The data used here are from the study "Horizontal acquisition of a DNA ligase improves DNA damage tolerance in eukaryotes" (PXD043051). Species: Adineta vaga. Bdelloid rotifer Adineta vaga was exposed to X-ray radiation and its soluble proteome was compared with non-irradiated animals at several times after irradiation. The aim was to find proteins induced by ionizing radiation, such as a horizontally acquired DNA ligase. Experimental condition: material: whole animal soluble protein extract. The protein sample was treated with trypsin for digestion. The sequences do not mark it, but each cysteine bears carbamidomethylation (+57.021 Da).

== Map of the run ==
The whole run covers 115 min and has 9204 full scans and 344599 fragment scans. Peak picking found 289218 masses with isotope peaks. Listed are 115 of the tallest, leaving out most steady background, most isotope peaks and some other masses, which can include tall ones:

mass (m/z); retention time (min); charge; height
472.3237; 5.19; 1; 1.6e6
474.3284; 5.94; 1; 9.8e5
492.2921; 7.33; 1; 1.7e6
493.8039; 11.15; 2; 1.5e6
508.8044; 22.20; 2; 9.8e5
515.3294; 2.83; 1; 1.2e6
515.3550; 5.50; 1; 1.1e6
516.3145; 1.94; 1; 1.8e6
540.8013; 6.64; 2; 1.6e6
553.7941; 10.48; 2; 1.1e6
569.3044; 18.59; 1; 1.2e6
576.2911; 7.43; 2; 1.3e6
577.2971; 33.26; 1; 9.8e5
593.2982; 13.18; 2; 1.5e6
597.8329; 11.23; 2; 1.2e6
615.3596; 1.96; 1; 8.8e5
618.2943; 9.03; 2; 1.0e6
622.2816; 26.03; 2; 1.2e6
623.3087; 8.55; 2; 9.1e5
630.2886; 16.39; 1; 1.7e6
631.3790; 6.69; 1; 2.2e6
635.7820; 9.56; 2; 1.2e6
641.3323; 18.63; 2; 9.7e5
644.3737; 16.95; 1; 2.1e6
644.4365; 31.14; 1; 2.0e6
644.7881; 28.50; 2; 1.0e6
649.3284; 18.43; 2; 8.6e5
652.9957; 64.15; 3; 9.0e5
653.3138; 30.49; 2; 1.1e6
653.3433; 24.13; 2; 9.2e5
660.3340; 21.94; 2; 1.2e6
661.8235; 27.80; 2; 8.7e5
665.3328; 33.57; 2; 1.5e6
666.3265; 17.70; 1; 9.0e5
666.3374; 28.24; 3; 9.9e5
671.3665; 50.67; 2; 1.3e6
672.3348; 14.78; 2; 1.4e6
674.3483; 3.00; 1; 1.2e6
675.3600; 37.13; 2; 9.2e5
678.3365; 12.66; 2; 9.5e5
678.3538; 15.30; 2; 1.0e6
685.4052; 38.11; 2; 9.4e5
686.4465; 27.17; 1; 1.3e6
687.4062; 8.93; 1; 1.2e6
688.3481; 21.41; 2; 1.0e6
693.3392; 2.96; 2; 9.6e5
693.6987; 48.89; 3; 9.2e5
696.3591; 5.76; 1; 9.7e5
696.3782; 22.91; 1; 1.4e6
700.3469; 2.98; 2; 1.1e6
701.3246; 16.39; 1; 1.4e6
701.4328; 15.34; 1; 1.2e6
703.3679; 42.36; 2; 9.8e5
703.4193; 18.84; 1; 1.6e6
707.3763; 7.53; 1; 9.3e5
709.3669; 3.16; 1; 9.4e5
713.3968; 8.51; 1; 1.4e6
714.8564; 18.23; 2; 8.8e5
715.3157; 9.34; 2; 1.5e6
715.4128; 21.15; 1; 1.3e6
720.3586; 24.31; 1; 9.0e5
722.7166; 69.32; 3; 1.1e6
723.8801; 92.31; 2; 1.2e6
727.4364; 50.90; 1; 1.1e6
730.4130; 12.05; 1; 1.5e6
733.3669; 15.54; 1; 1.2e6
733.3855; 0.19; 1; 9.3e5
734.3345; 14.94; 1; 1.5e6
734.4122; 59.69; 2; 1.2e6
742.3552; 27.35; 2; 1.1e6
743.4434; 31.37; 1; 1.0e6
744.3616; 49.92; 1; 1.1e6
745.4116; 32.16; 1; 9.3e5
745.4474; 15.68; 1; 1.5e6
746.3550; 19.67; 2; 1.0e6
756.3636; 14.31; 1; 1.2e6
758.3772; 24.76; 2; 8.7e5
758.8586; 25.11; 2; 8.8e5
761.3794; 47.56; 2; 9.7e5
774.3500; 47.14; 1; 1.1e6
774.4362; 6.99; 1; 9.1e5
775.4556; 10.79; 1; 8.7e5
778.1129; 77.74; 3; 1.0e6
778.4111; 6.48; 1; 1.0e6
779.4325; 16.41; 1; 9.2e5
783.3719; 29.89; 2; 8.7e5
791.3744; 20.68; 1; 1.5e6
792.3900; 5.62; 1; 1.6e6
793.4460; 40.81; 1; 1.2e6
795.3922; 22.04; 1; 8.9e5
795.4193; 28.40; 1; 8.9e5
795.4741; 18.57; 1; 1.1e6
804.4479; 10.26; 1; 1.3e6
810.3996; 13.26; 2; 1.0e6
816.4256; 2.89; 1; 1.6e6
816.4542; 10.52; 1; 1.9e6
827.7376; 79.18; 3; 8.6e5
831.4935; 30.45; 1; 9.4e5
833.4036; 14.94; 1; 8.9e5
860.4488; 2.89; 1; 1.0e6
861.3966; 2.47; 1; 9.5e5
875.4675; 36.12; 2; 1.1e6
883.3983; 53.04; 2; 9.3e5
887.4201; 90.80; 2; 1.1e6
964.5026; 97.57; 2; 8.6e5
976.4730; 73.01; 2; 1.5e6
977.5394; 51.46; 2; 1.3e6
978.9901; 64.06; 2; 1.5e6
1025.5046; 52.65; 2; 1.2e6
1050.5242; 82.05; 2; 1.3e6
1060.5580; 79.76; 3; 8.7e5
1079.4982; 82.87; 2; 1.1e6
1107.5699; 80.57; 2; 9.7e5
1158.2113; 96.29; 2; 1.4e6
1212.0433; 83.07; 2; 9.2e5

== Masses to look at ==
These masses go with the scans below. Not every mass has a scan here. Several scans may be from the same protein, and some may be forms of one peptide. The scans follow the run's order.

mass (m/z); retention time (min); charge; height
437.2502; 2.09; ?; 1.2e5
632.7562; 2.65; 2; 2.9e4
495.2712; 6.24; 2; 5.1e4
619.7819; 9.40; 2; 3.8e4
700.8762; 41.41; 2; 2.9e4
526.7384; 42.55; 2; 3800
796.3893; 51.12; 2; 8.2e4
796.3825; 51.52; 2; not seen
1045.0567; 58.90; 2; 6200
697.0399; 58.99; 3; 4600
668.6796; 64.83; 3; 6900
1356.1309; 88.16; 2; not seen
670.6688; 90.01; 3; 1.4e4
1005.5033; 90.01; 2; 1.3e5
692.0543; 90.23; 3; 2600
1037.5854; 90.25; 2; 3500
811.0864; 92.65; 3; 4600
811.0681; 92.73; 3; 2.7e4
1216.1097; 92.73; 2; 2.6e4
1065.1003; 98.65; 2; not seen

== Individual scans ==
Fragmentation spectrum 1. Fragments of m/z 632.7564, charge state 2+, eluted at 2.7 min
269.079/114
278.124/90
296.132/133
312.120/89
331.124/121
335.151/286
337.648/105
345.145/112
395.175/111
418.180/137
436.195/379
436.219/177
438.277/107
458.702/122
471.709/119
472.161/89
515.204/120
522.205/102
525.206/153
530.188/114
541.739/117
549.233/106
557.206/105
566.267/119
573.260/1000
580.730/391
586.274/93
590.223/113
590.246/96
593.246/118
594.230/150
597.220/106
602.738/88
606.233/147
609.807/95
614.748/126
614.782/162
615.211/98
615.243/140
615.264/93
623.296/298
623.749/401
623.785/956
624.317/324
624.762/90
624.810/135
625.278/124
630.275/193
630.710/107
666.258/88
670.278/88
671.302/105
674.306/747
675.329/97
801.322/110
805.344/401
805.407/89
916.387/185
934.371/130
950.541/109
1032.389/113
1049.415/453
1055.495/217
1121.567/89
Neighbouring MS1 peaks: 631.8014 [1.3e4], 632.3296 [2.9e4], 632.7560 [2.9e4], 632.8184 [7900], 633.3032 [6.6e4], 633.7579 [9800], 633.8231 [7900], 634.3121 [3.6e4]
Proposed peptides:
* SQDEMTHTCR 99%
Protein: Oxysterol-binding protein (EDS130_LOCUS21699, A0A814RIP7, Adineta ricciae)
What each peak is: 331.124 = b3; 335.151 = y2; 418.180 = y3-H2O; 436.195 = y3; 525.206 = y8++; 573.260 = y4; 580.730 = y9-NH3++; 623.749 = prec-H2O++; 674.306 = y5; 805.344 = y6; 916.387 = y7-H2O; 934.371 = y7; 1032.389 = y8-NH3; 1049.415 = y8

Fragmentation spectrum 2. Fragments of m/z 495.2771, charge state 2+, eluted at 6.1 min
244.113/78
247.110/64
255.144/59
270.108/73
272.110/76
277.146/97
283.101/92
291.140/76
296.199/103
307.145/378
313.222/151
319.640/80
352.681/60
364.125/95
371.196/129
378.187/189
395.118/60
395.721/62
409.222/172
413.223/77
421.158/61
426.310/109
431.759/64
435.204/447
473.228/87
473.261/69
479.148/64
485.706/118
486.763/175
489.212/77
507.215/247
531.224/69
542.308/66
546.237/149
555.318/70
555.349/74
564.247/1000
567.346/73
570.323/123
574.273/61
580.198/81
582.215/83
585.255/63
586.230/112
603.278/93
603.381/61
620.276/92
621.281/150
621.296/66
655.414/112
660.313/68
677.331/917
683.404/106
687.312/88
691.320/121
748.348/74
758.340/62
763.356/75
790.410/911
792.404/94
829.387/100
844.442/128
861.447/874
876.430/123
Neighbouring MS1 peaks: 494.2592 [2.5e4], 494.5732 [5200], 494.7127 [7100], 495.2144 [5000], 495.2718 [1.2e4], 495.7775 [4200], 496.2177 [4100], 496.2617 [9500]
Proposed peptides:
* KAIIEGACK 99%
Protein: Oxysterol-binding protein (EDS130_LOCUS21699, A0A814RIP7, Adineta ricciae)
What each peak is: 296.199 = b3-NH3; 307.145 = y2; 313.222 = b3; 371.196 = internal IEGA; 378.187 = y3; 413.223 = b8-H2O++; 426.310 = b4; 435.204 = y4; 486.763 = prec-NH3++; 546.237 = y5-H2O; 555.349 = b5; 564.247 = y5; 655.414 = a7; 660.313 = y6-NH3; 677.331 = y6; 683.404 = b7; 790.410 = y7; 861.447 = y8

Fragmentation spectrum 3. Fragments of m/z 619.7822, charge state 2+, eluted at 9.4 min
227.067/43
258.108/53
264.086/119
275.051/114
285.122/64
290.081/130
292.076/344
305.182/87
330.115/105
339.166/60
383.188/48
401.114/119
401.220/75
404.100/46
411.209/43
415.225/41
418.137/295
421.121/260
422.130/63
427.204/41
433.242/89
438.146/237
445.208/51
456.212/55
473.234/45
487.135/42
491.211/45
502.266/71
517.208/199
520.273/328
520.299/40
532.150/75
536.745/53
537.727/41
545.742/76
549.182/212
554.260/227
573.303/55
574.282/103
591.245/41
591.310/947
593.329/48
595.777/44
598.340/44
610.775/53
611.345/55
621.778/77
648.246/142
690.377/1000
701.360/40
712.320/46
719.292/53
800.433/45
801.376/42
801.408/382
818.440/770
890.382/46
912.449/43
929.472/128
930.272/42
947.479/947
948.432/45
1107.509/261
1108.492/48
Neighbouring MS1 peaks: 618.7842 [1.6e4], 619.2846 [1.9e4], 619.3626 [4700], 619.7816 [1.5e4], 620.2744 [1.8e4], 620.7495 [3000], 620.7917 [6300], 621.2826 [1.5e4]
Proposed peptides:
* MCEQVASQSAK 99%
Protein: Oxysterol-binding protein (EDS130_LOCUS21699, A0A814RIP7, Adineta ricciae)
What each peak is: 258.108 = internal EQ; 264.086 = a2; 290.081 = internal CE; 292.076 = b2; 305.182 = y3; 415.225 = y4-H2O; 418.137 = internal CEQ; 421.121 = b3; 433.242 = y4; 502.266 = y5-H2O; 517.208 = internal CEQV; 520.273 = y5; 532.150 = b4-NH3; 545.742 = y10-NH3++; 549.182 = b4; 554.260 = y10++; 573.303 = y6-H2O; 574.282 = y6-NH3; 591.310 = y6; 610.775 = prec-H2O++; 648.246 = b5; 690.377 = y7; 719.292 = b6; 800.433 = y8-H2O; 801.408 = y8-NH3; 818.440 = y8; 929.472 = y9-H2O; 947.479 = y9; 1107.509 = y10

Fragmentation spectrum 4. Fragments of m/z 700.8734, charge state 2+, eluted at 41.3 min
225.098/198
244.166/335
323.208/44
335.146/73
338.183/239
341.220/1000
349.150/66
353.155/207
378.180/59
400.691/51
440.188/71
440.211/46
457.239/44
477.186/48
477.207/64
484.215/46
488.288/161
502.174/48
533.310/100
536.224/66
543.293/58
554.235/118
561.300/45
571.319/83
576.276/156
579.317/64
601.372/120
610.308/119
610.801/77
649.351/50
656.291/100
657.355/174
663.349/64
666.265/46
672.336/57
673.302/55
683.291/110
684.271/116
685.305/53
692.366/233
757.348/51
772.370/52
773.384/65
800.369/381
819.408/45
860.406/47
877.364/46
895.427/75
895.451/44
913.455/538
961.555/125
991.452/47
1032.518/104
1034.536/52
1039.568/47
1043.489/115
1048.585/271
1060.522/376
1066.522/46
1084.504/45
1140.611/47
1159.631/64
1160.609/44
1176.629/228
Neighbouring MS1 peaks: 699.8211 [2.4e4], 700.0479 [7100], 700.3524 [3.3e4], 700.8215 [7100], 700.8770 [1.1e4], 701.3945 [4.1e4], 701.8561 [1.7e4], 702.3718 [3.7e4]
Proposed peptides:
* SHQSNFVLFPPK 99%
Protein: Oxysterol-binding protein (EDS130_LOCUS21699, A0A814RIP7, Adineta ricciae)
What each peak is: 225.098 = b2; 244.166 = y2; 323.208 = y3-H2O; 335.146 = b3-H2O; 341.220 = y3; 349.150 = internal SNF; 353.155 = b3; 400.691 = b7++; 440.188 = b4; 477.207 = internal QSNF; 488.288 = y4; 536.224 = b5-H2O; 554.235 = b5; 601.372 = y5; 657.355 = y11++; 683.291 = b6-H2O; 684.271 = b6-NH3; 692.366 = prec-NH3++; 772.370 = a7; 800.369 = b7; 895.451 = b8-H2O; 913.455 = b8; 961.555 = y8; 1043.489 = b9-NH3; 1048.585 = y9; 1060.522 = b9; 1159.631 = y10-NH3; 1176.629 = y10

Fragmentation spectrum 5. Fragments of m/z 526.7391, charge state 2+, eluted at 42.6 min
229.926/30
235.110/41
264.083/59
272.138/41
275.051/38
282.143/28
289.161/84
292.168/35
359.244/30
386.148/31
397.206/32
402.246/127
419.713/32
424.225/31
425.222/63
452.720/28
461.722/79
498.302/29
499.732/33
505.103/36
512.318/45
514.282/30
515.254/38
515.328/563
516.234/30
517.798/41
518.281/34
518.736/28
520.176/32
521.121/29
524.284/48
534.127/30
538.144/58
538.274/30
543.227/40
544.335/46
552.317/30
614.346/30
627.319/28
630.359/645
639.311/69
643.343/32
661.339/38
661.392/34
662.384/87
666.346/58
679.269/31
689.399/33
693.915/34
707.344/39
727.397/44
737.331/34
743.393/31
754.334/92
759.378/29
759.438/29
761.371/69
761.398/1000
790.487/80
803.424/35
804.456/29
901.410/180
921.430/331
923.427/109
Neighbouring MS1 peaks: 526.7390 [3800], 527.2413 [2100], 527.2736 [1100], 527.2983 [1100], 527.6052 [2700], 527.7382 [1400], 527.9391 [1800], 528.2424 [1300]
Proposed peptides:
* MCMDLINR 99%
Protein: Oxysterol-binding protein (EDS130_LOCUS21699, A0A814RIP7, Adineta ricciae)
What each peak is: 264.083 = a2; 272.138 = y2-NH3; 289.161 = y2; 402.246 = y3; 498.302 = y4-NH3; 515.328 = y4; 538.144 = b4; 630.359 = y5; 743.393 = y6-H2O; 761.398 = y6; 921.430 = y7

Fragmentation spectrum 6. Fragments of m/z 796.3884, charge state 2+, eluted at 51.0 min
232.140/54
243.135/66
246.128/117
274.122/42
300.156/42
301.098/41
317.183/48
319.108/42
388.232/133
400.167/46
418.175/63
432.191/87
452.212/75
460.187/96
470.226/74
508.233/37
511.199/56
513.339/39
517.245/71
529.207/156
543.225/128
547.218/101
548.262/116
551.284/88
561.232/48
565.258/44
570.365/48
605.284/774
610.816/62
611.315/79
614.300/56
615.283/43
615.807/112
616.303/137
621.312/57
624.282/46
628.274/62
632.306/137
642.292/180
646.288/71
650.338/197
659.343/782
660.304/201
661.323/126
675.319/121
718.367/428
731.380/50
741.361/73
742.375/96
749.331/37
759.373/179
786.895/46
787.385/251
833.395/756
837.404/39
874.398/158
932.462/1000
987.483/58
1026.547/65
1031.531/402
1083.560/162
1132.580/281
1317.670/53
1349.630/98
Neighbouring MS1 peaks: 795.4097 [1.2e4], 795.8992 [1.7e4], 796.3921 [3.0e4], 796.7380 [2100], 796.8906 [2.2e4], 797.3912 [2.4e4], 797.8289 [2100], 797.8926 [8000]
Proposed peptides:
* LEGCTVVDLGCGVGR 99%
Protein: Oxysterol-binding protein (EDS130_LOCUS21699, A0A814RIP7, Adineta ricciae)
What each peak is: 232.140 = y2; 243.135 = b2; 300.156 = b3; 301.098 = internal GCT-H2O; 319.108 = internal GCT; 388.232 = y4; 418.175 = internal GCTV; 432.191 = a4; 460.187 = b4; 543.225 = b5-H2O; 548.262 = y5; 561.232 = b5; 605.284 = y6; 632.306 = a6; 642.292 = b6-H2O; 660.304 = b6; 675.319 = y13++; 718.367 = y7; 731.380 = a7; 741.361 = b7-H2O; 759.373 = b7; 787.385 = prec-H2O++; 833.395 = y8; 874.398 = b8; 932.462 = y9; 987.483 = b9; 1031.531 = y10; 1132.580 = y11; 1349.630 = y13

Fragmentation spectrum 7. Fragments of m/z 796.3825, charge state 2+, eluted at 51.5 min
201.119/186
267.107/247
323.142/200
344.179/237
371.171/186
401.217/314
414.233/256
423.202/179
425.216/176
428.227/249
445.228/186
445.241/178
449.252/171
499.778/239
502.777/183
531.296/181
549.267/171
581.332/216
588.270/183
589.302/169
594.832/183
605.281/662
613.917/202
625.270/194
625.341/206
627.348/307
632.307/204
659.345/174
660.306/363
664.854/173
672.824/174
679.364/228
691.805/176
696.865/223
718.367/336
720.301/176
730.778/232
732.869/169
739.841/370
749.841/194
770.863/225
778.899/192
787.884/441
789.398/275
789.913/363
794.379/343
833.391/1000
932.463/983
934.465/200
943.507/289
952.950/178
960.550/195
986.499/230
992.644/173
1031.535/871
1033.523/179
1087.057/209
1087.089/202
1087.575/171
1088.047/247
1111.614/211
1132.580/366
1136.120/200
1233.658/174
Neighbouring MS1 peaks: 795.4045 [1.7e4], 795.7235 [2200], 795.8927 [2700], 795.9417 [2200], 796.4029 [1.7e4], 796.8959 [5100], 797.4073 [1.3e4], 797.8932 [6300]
The same precursor as scan 6 and at about the same time. The peaks in common include scan 6's b6, y6, y7, y8, y9, y10 and y11.
Proposed peptides:
* LEGCTVVDLGCGVGR 99%
Protein: Oxysterol-binding protein (EDS130_LOCUS21699, A0A814RIP7, Adineta ricciae)
What each peak is: 605.281 = y6; 632.307 = a6; 660.306 = b6; 718.367 = y7; 739.841 = y14++; 833.391 = y8; 932.463 = y9; 1031.535 = y10; 1132.580 = y11

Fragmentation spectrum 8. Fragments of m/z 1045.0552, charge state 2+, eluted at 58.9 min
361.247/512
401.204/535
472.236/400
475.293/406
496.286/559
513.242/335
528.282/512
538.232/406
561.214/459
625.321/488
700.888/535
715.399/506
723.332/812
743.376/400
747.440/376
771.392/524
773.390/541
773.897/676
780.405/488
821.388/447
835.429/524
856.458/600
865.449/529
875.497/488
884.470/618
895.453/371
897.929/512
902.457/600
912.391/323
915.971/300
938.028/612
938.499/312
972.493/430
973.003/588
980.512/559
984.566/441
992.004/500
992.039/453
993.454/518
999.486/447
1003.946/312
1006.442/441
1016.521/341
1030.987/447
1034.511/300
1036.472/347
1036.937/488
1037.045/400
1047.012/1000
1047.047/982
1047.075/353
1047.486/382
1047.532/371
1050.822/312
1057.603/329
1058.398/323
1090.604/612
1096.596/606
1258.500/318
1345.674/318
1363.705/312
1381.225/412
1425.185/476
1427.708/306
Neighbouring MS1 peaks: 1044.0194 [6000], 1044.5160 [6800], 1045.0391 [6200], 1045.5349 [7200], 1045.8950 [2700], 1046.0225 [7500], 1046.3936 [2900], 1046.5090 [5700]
Proposed peptides: unassigned

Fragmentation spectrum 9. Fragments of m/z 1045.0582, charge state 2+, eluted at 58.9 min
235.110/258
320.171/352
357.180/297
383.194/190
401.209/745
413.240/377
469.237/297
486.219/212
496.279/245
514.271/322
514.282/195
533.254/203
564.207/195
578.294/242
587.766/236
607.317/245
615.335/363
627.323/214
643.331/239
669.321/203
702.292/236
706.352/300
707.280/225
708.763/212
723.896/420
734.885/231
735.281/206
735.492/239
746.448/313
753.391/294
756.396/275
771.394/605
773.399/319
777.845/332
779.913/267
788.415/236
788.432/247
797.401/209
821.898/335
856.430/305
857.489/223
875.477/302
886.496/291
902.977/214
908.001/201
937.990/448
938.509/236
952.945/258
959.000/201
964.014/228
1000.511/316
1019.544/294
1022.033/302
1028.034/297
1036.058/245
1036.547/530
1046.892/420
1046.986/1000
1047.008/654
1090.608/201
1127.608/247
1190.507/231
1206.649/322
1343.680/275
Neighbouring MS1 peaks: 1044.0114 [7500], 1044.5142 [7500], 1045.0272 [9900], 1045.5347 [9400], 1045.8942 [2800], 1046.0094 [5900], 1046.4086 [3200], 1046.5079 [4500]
Proposed peptides: unidentified

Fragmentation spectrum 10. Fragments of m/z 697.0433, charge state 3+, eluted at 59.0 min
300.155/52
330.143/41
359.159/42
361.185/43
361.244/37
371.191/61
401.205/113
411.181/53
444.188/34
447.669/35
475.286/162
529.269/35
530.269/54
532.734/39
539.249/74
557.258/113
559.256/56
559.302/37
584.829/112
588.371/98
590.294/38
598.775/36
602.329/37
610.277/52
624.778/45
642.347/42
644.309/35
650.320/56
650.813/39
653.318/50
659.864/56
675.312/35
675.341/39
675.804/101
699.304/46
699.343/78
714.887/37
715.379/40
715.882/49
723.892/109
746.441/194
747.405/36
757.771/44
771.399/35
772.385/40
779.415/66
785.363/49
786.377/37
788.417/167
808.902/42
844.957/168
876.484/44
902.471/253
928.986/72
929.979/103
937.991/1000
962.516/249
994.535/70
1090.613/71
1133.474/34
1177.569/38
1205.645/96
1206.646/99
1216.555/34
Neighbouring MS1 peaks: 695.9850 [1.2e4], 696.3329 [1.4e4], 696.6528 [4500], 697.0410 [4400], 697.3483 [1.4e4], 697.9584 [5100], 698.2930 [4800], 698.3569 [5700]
Proposed peptides: unidentified

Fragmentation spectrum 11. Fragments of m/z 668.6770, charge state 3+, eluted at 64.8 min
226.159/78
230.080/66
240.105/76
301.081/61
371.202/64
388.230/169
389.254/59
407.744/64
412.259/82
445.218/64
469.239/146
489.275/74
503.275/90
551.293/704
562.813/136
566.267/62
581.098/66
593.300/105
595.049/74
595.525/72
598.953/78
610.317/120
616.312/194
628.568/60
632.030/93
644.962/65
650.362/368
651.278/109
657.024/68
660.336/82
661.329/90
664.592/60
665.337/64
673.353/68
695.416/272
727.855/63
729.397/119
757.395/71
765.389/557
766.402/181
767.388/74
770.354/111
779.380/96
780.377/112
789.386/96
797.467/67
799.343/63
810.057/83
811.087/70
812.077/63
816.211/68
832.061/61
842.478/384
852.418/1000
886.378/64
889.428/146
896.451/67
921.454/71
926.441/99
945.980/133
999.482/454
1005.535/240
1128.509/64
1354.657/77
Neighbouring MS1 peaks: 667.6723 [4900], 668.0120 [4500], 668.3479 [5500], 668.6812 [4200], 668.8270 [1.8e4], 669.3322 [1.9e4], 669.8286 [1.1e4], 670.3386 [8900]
Proposed peptides:
* ILKPGGEFYFSDVYVNR 99%
Protein: Oxysterol-binding protein (EDS130_LOCUS21699, A0A814RIP7, Adineta ricciae)
What each peak is: 371.202 = y3-NH3; 388.230 = y3; 503.275 = b9++; 551.293 = y4; 650.362 = y5; 651.278 = internal PGGEFY; 695.416 = b7; 765.389 = y6; 842.478 = b8; 852.418 = y7; 889.428 = y15++; 945.980 = y16++; 999.482 = y8; 1005.535 = b9; 1354.657 = b12

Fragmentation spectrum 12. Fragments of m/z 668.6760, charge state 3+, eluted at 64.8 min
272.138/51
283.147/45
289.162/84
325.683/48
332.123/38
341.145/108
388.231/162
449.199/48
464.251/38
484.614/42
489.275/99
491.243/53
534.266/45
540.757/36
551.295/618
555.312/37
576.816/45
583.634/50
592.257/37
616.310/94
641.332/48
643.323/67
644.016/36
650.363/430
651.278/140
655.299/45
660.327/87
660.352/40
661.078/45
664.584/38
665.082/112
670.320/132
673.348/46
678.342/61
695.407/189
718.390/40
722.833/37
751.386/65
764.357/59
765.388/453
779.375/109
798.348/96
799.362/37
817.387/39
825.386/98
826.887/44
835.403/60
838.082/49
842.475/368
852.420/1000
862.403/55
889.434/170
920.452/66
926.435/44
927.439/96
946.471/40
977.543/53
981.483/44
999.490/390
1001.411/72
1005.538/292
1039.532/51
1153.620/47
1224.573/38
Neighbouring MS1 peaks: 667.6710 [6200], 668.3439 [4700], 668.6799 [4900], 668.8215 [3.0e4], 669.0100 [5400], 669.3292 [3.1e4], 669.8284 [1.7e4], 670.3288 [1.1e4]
Same precursor as scan 11 and at about the same time. Recurring here: scan 11's b9, y3, y4, y5, y6, y7, y8 and y15++.
Proposed peptides:
* ILKPGGEFYFSDVYVNR 99%
Protein: Oxysterol-binding protein (EDS130_LOCUS21699, A0A814RIP7, Adineta ricciae)
What each peak is: 272.138 = y2-NH3; 289.162 = y2; 325.683 = y5++; 341.145 = internal PGGE; 388.231 = y3; 491.243 = y8-H2O++; 534.266 = y4-NH3; 551.295 = y4; 650.363 = y5; 651.278 = internal PGGEFY; 695.407 = b7; 765.388 = y6; 825.386 = y14++; 835.403 = y7-NH3; 842.475 = b8; 852.420 = y7; 889.434 = y15++; 977.543 = a9; 981.483 = y8-H2O; 999.490 = y8; 1005.538 = b9

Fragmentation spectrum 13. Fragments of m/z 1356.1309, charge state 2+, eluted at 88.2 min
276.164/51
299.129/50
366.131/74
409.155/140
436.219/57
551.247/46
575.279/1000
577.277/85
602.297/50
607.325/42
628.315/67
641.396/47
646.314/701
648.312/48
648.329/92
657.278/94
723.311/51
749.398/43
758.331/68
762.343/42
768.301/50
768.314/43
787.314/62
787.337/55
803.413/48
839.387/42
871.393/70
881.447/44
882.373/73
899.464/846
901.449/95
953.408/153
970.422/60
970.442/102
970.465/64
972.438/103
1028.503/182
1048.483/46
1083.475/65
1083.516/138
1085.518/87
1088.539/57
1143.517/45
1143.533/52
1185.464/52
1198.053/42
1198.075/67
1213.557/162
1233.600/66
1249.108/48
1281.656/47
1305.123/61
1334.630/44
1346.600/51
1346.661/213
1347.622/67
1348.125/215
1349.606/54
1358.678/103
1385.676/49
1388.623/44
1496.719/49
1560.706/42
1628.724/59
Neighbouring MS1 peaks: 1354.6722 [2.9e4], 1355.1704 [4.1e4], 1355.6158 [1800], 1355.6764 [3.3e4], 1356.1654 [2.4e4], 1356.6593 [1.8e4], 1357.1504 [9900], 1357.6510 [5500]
Proposed peptides:
* MYNFTELAIELNEGEPDVAPTDSR 90%
Protein: a variant or close relative of Oxysterol-binding protein (EDS130_LOCUS21699, A0A814RIP7, Adineta ricciae)
What each peak is: 409.155 = b3; 575.279 = y5; 628.315 = y6-H2O; 646.314 = y6; 657.278 = b5; 768.301 = b6-H2O; 882.373 = b7-NH3; 953.408 = b8-NH3; 970.442 = b8; 1083.516 = b9; 1143.533 = y11; 1347.622 = prec-NH3++; 1628.724 = y15

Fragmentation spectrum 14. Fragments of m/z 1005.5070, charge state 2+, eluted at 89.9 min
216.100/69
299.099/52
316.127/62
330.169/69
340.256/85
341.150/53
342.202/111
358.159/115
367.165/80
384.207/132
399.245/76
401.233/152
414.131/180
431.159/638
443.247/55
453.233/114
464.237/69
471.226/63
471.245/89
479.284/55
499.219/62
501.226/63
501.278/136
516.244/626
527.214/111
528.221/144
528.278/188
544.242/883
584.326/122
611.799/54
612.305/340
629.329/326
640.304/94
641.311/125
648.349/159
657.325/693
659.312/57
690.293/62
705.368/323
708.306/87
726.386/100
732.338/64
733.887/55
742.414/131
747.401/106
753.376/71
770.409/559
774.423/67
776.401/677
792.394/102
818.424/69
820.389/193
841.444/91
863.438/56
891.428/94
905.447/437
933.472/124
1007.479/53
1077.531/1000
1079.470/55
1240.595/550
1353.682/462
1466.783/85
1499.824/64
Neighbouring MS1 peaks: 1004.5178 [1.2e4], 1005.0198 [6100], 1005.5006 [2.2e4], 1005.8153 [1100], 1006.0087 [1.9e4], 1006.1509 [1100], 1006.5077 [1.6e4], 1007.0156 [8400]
Proposed peptides:
* WEDLILYATEAGFTQPR 99%
Protein: Oxysterol-binding protein (EDS130_LOCUS21699, A0A814RIP7, Adineta ricciae)
What each peak is: 316.127 = b2; 342.202 = internal DLI; 358.159 = internal EDL; 431.159 = b3; 453.233 = y8++; 471.245 = internal EDLI; 501.278 = y4; 516.244 = a4; 544.242 = b4; 611.799 = y11-H2O++; 629.329 = a5; 648.349 = y5; 657.325 = b5; 705.368 = y6; 733.887 = y13++; 742.414 = a6; 770.409 = b6; 776.401 = y7; 905.447 = y8; 933.472 = b7; 1077.531 = y10; 1240.595 = y11; 1353.682 = y12

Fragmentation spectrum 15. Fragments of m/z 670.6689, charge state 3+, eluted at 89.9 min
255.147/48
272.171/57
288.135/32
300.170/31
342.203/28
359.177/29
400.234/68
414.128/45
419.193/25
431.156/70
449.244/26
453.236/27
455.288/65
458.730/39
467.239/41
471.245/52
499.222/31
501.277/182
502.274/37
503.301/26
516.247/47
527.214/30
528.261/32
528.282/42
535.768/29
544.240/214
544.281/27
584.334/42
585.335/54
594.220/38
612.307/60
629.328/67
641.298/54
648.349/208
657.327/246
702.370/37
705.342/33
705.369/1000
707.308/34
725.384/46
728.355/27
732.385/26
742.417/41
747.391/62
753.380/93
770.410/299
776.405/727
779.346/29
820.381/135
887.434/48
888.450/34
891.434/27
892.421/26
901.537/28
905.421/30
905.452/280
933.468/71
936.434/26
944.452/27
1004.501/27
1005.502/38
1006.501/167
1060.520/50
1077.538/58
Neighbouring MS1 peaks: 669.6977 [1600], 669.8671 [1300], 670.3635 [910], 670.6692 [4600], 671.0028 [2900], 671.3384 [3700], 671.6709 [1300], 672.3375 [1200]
The same neutral mass as scan 14, at another charge and at about the same time. Shared peaks include scan 14's b7, y4, y5, y6, y7, y8, y8++ and y10.
Proposed peptides:
* WEDLILYATEAGFTQPR 99%
Protein: Oxysterol-binding protein (EDS130_LOCUS21699, A0A814RIP7, Adineta ricciae)
What each peak is: 255.147 = y2-NH3; 272.171 = y2; 288.135 = a2; 342.203 = internal DLI; 400.234 = y3; 431.156 = b3; 449.244 = internal LYAT; 453.236 = y8++; 455.288 = internal DLIL; 471.245 = internal EDLI; 501.277 = y4; 516.247 = a4; 544.240 = b4; 629.328 = a5; 648.349 = y5; 657.327 = b5; 705.369 = y6; 725.384 = y13-NH3++; 742.417 = a6; 770.410 = b6; 776.405 = y7; 887.434 = y8-H2O; 905.452 = y8; 933.468 = b7; 1004.501 = b8; 1005.502 = prec++; 1006.501 = y9; 1060.520 = y10-NH3; 1077.538 = y10

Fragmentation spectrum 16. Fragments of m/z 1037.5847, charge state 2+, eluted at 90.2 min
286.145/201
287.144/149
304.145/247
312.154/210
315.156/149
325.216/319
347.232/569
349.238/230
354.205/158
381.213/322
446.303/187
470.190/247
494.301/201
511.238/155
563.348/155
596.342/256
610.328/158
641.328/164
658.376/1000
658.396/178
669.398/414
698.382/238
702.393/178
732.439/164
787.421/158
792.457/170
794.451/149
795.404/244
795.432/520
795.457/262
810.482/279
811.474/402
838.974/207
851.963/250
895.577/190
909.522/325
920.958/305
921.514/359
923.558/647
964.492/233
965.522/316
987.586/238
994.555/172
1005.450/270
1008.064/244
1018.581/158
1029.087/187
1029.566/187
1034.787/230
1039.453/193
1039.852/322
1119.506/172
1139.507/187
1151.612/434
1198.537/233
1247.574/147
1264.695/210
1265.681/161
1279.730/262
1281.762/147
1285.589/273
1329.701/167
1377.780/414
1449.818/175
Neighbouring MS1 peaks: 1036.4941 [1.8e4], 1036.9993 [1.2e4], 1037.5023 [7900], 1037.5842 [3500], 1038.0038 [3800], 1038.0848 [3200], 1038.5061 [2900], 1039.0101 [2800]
Proposed peptides: none found

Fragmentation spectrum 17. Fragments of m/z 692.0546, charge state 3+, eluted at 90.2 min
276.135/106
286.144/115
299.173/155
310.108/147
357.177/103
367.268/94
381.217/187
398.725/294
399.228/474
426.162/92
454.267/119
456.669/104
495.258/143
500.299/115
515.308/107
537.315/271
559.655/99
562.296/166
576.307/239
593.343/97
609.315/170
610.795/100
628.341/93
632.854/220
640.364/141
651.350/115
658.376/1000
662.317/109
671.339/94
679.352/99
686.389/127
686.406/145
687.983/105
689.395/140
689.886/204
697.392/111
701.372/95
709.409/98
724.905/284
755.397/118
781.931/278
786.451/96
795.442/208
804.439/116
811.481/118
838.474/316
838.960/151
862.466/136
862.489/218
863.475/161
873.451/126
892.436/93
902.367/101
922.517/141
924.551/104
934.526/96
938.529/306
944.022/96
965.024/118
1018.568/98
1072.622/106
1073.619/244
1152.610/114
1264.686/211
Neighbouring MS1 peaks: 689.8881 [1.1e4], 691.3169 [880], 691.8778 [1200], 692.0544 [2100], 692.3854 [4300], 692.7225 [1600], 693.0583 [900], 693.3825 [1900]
Proposed peptides:
* TPSILNAIIDQIHP[Oxidation]DVIAK 70%
* something unlisted 30%
Protein: Oxysterol-binding protein (EDS130_LOCUS21699, A0A814RIP7, Adineta ricciae), if the peptide is right
What each peak is: 286.144 = b3; 299.173 = internal LNA; 357.177 = internal IDQ; 381.217 = b4-H2O; 399.228 = b4; 576.307 = y10++; 609.315 = b6-NH3; 632.854 = y11++; 640.364 = y6-H2O; 658.376 = y6; 686.389 = prec-NH3+++; 689.395 = y12++; 697.392 = b7; 724.905 = y13++; 781.931 = y14++; 795.442 = y7; 838.474 = y15++; 863.475 = b16-H2O++; 938.529 = y17++; 1018.568 = y9-H2O; 1264.686 = y11

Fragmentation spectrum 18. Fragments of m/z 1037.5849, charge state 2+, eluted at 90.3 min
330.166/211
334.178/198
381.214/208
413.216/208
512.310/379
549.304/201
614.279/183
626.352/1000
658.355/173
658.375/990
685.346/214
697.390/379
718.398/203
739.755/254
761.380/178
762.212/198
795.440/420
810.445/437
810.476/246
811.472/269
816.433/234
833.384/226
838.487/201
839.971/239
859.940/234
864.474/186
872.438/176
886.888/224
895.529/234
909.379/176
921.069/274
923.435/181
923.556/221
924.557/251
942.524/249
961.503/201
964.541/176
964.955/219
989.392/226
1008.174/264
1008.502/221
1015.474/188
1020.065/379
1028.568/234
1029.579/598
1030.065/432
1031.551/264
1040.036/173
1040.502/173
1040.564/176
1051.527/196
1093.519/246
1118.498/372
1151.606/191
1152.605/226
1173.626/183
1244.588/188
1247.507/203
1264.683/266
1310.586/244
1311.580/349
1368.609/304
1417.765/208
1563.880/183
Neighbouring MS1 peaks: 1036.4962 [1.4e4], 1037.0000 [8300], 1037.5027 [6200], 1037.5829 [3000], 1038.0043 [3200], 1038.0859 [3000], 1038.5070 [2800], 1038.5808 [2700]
Proposed peptides: no confident match

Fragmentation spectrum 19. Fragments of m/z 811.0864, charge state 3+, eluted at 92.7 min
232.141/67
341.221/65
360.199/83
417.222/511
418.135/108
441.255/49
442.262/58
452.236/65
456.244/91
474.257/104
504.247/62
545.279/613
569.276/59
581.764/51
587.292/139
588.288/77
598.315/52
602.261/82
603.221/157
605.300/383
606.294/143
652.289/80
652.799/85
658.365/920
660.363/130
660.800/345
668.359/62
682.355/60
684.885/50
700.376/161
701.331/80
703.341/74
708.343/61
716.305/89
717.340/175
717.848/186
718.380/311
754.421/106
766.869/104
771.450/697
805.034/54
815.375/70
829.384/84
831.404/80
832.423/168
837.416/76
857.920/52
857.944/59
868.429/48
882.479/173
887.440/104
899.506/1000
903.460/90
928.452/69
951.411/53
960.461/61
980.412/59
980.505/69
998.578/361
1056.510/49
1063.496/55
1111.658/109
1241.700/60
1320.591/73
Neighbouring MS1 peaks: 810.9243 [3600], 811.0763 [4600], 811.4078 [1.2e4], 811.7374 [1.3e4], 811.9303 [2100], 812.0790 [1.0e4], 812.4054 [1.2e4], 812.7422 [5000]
Proposed peptides:
* ITSTAMLNACQELVQLIQGQGR 99%
Protein: Oxysterol-binding protein (EDS130_LOCUS21699, A0A814RIP7, Adineta ricciae)
What each peak is: 232.141 = y2; 341.221 = internal LVQ; 360.199 = y3; 417.222 = y4; 456.244 = b5-H2O; 474.257 = b5; 545.279 = y5; 587.292 = b6-H2O; 605.300 = b6; 658.365 = y6; 684.885 = y12++; 700.376 = b7-H2O; 718.380 = b7; 754.421 = y7-NH3; 771.450 = y7; 832.423 = b8; 882.479 = y8-NH3; 899.506 = y8; 903.460 = b9; 998.578 = y9; 1063.496 = b10; 1111.658 = y10; 1320.591 = b12

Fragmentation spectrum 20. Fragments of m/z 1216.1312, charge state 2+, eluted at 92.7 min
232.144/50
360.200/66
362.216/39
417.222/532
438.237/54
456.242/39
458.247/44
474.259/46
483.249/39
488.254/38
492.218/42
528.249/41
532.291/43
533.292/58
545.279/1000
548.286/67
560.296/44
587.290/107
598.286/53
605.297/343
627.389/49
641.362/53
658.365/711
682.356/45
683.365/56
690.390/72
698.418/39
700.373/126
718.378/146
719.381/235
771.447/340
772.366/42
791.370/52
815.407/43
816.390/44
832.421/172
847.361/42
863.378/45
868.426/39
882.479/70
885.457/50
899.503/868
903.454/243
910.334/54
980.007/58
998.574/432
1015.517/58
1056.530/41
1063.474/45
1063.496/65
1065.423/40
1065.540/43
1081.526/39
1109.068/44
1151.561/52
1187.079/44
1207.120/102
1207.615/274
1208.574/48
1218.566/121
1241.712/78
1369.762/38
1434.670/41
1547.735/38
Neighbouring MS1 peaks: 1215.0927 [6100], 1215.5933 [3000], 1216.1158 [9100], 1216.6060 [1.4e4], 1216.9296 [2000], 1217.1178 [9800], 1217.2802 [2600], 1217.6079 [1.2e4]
Same neutral mass as scan 19, at another charge and at about the same time. The peaks in common include that scan's y2, y3, y4, y5, y6, y7, y8 and y9.
Proposed peptides:
* ITSTAMLNACQELVQLIQGQGR 99%
Protein: Oxysterol-binding protein (EDS130_LOCUS21699, A0A814RIP7, Adineta ricciae)
What each peak is: 232.144 = y2; 360.200 = y3; 417.222 = y4; 456.242 = b5-H2O; 474.259 = b5; 528.249 = y5-NH3; 545.279 = y5; 587.290 = b6-H2O; 605.297 = b6; 658.365 = y6; 690.390 = a7; 700.373 = b7-H2O; 718.378 = b7; 771.447 = y7; 815.407 = b8-NH3; 832.421 = b8; 882.479 = y8-NH3; 885.457 = b9-H2O; 899.503 = y8; 903.454 = b9; 998.574 = y9; 1056.530 = y19-H2O++; 1063.496 = b10; 1065.540 = y19++; 1109.068 = y20++; 1207.120 = prec-H2O++; 1207.615 = prec-NH3++

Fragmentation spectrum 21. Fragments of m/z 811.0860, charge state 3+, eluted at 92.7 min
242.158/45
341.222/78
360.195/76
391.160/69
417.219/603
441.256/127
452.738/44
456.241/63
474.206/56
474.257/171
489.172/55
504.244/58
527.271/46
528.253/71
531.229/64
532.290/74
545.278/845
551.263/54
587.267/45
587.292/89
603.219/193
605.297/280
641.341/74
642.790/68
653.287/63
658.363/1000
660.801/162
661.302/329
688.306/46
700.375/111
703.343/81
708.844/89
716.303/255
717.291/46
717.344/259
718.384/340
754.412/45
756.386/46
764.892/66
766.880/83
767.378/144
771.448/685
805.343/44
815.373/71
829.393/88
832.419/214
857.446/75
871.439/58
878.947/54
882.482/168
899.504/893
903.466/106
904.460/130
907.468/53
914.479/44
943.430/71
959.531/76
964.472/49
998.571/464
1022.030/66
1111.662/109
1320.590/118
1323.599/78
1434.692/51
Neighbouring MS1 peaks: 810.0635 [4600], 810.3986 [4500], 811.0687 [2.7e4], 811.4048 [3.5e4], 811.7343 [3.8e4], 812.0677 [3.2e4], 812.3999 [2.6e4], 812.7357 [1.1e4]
Same precursor as scan 19 and at about the same time. The peaks in common include scan 19's y3, y4, y5, y6, y7, y8, y9 and y10.
Proposed peptides:
* ITSTAMLNACQELVQLIQGQGR 99%
Protein: Oxysterol-binding protein (EDS130_LOCUS21699, A0A814RIP7, Adineta ricciae)
What each peak is: 360.195 = y3; 417.219 = y4; 456.241 = b5-H2O; 474.257 = b5; 489.172 = internal ACQE; 528.253 = y5-NH3; 545.278 = y5; 587.292 = b6-H2O; 605.297 = b6; 641.341 = y6-NH3; 658.363 = y6; 700.375 = b7-H2O; 718.384 = b7; 754.412 = y7-NH3; 756.386 = y13-NH3++; 764.892 = y13++; 771.448 = y7; 832.419 = b8; 857.446 = y15++; 882.482 = y8-NH3; 899.504 = y8; 903.466 = b9; 998.571 = y9; 1111.662 = y10; 1320.590 = b12

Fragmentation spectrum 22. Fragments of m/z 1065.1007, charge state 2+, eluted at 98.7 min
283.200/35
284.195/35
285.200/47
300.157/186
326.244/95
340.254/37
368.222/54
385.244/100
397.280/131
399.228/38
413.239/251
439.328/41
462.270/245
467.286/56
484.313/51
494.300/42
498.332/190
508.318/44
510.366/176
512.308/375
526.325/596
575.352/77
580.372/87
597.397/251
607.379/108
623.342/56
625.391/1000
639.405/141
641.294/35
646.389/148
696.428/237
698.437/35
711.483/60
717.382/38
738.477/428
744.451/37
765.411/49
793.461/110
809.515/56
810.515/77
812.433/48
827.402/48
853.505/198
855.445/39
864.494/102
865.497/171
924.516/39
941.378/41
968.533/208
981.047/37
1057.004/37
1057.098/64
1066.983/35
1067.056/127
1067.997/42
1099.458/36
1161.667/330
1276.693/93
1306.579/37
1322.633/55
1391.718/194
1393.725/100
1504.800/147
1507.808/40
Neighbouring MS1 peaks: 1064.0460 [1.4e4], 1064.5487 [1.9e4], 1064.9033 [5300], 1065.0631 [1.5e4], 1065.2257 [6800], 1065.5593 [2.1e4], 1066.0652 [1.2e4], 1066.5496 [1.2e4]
Proposed peptides: unknown

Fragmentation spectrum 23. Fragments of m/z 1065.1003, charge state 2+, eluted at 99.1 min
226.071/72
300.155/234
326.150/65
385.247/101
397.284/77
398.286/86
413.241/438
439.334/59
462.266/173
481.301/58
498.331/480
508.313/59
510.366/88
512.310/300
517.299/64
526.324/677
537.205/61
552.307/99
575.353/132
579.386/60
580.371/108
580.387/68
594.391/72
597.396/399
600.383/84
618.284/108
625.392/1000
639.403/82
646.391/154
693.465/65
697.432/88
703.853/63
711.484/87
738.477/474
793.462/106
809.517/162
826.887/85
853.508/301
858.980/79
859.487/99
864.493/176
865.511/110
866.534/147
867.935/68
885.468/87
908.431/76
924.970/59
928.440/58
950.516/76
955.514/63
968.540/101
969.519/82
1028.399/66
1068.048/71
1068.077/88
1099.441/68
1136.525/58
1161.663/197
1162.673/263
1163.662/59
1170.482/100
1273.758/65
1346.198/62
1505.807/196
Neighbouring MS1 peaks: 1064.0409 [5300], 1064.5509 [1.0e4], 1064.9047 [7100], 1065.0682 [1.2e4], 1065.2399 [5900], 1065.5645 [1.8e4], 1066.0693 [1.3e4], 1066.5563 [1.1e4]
Proposed peptides: unidentified

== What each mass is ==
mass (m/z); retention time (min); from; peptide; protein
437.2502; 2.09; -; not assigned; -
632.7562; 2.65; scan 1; SQDEMTHTCR; Oxysterol-binding protein (A0A814RIP7)
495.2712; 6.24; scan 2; KAIIEGACK; Oxysterol-binding protein (A0A814RIP7)
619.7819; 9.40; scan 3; MCEQVASQSAK; Oxysterol-binding protein (A0A814RIP7)
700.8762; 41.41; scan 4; SHQSNFVLFPPK; Oxysterol-binding protein (A0A814RIP7)
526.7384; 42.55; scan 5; MCMDLINR; Oxysterol-binding protein (A0A814RIP7)
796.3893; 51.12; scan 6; LEGCTVVDLGCGVGR; Oxysterol-binding protein (A0A814RIP7)
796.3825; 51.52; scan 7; LEGCTVVDLGCGVGR; Oxysterol-binding protein (A0A814RIP7)
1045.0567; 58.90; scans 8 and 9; not assigned; -
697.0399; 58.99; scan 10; not assigned; -
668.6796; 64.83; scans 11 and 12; ILKPGGEFYFSDVYVNR; Oxysterol-binding protein (A0A814RIP7)
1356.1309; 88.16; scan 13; MYNFTELAIELNEGEPDVAPTDSR; a variant or close relative of Oxysterol-binding protein (A0A814RIP7)
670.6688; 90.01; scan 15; WEDLILYATEAGFTQPR; Oxysterol-binding protein (A0A814RIP7)
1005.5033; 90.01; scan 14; WEDLILYATEAGFTQPR; Oxysterol-binding protein (A0A814RIP7)
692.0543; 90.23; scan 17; TPSILNAIIDQIHP[Oxidation]DVIAK (uncertain); Oxysterol-binding protein (A0A814RIP7), if the peptide is right
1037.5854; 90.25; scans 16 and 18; not assigned; -
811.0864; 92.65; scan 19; ITSTAMLNACQELVQLIQGQGR; Oxysterol-binding protein (A0A814RIP7)
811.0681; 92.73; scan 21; ITSTAMLNACQELVQLIQGQGR; Oxysterol-binding protein (A0A814RIP7)
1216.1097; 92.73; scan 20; ITSTAMLNACQELVQLIQGQGR; Oxysterol-binding protein (A0A814RIP7)
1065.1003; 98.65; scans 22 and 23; not assigned; -

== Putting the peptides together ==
- Scans 1, 2, 3, 4, 5, 6, 7, 11, 12, 13, 14, 15, 19, 20 and 21: 10 peptides of Oxysterol-binding protein (EDS130_LOCUS21699, A0A814RIP7, Adineta ricciae) or of its close relatives. Scan 17 may belong here too.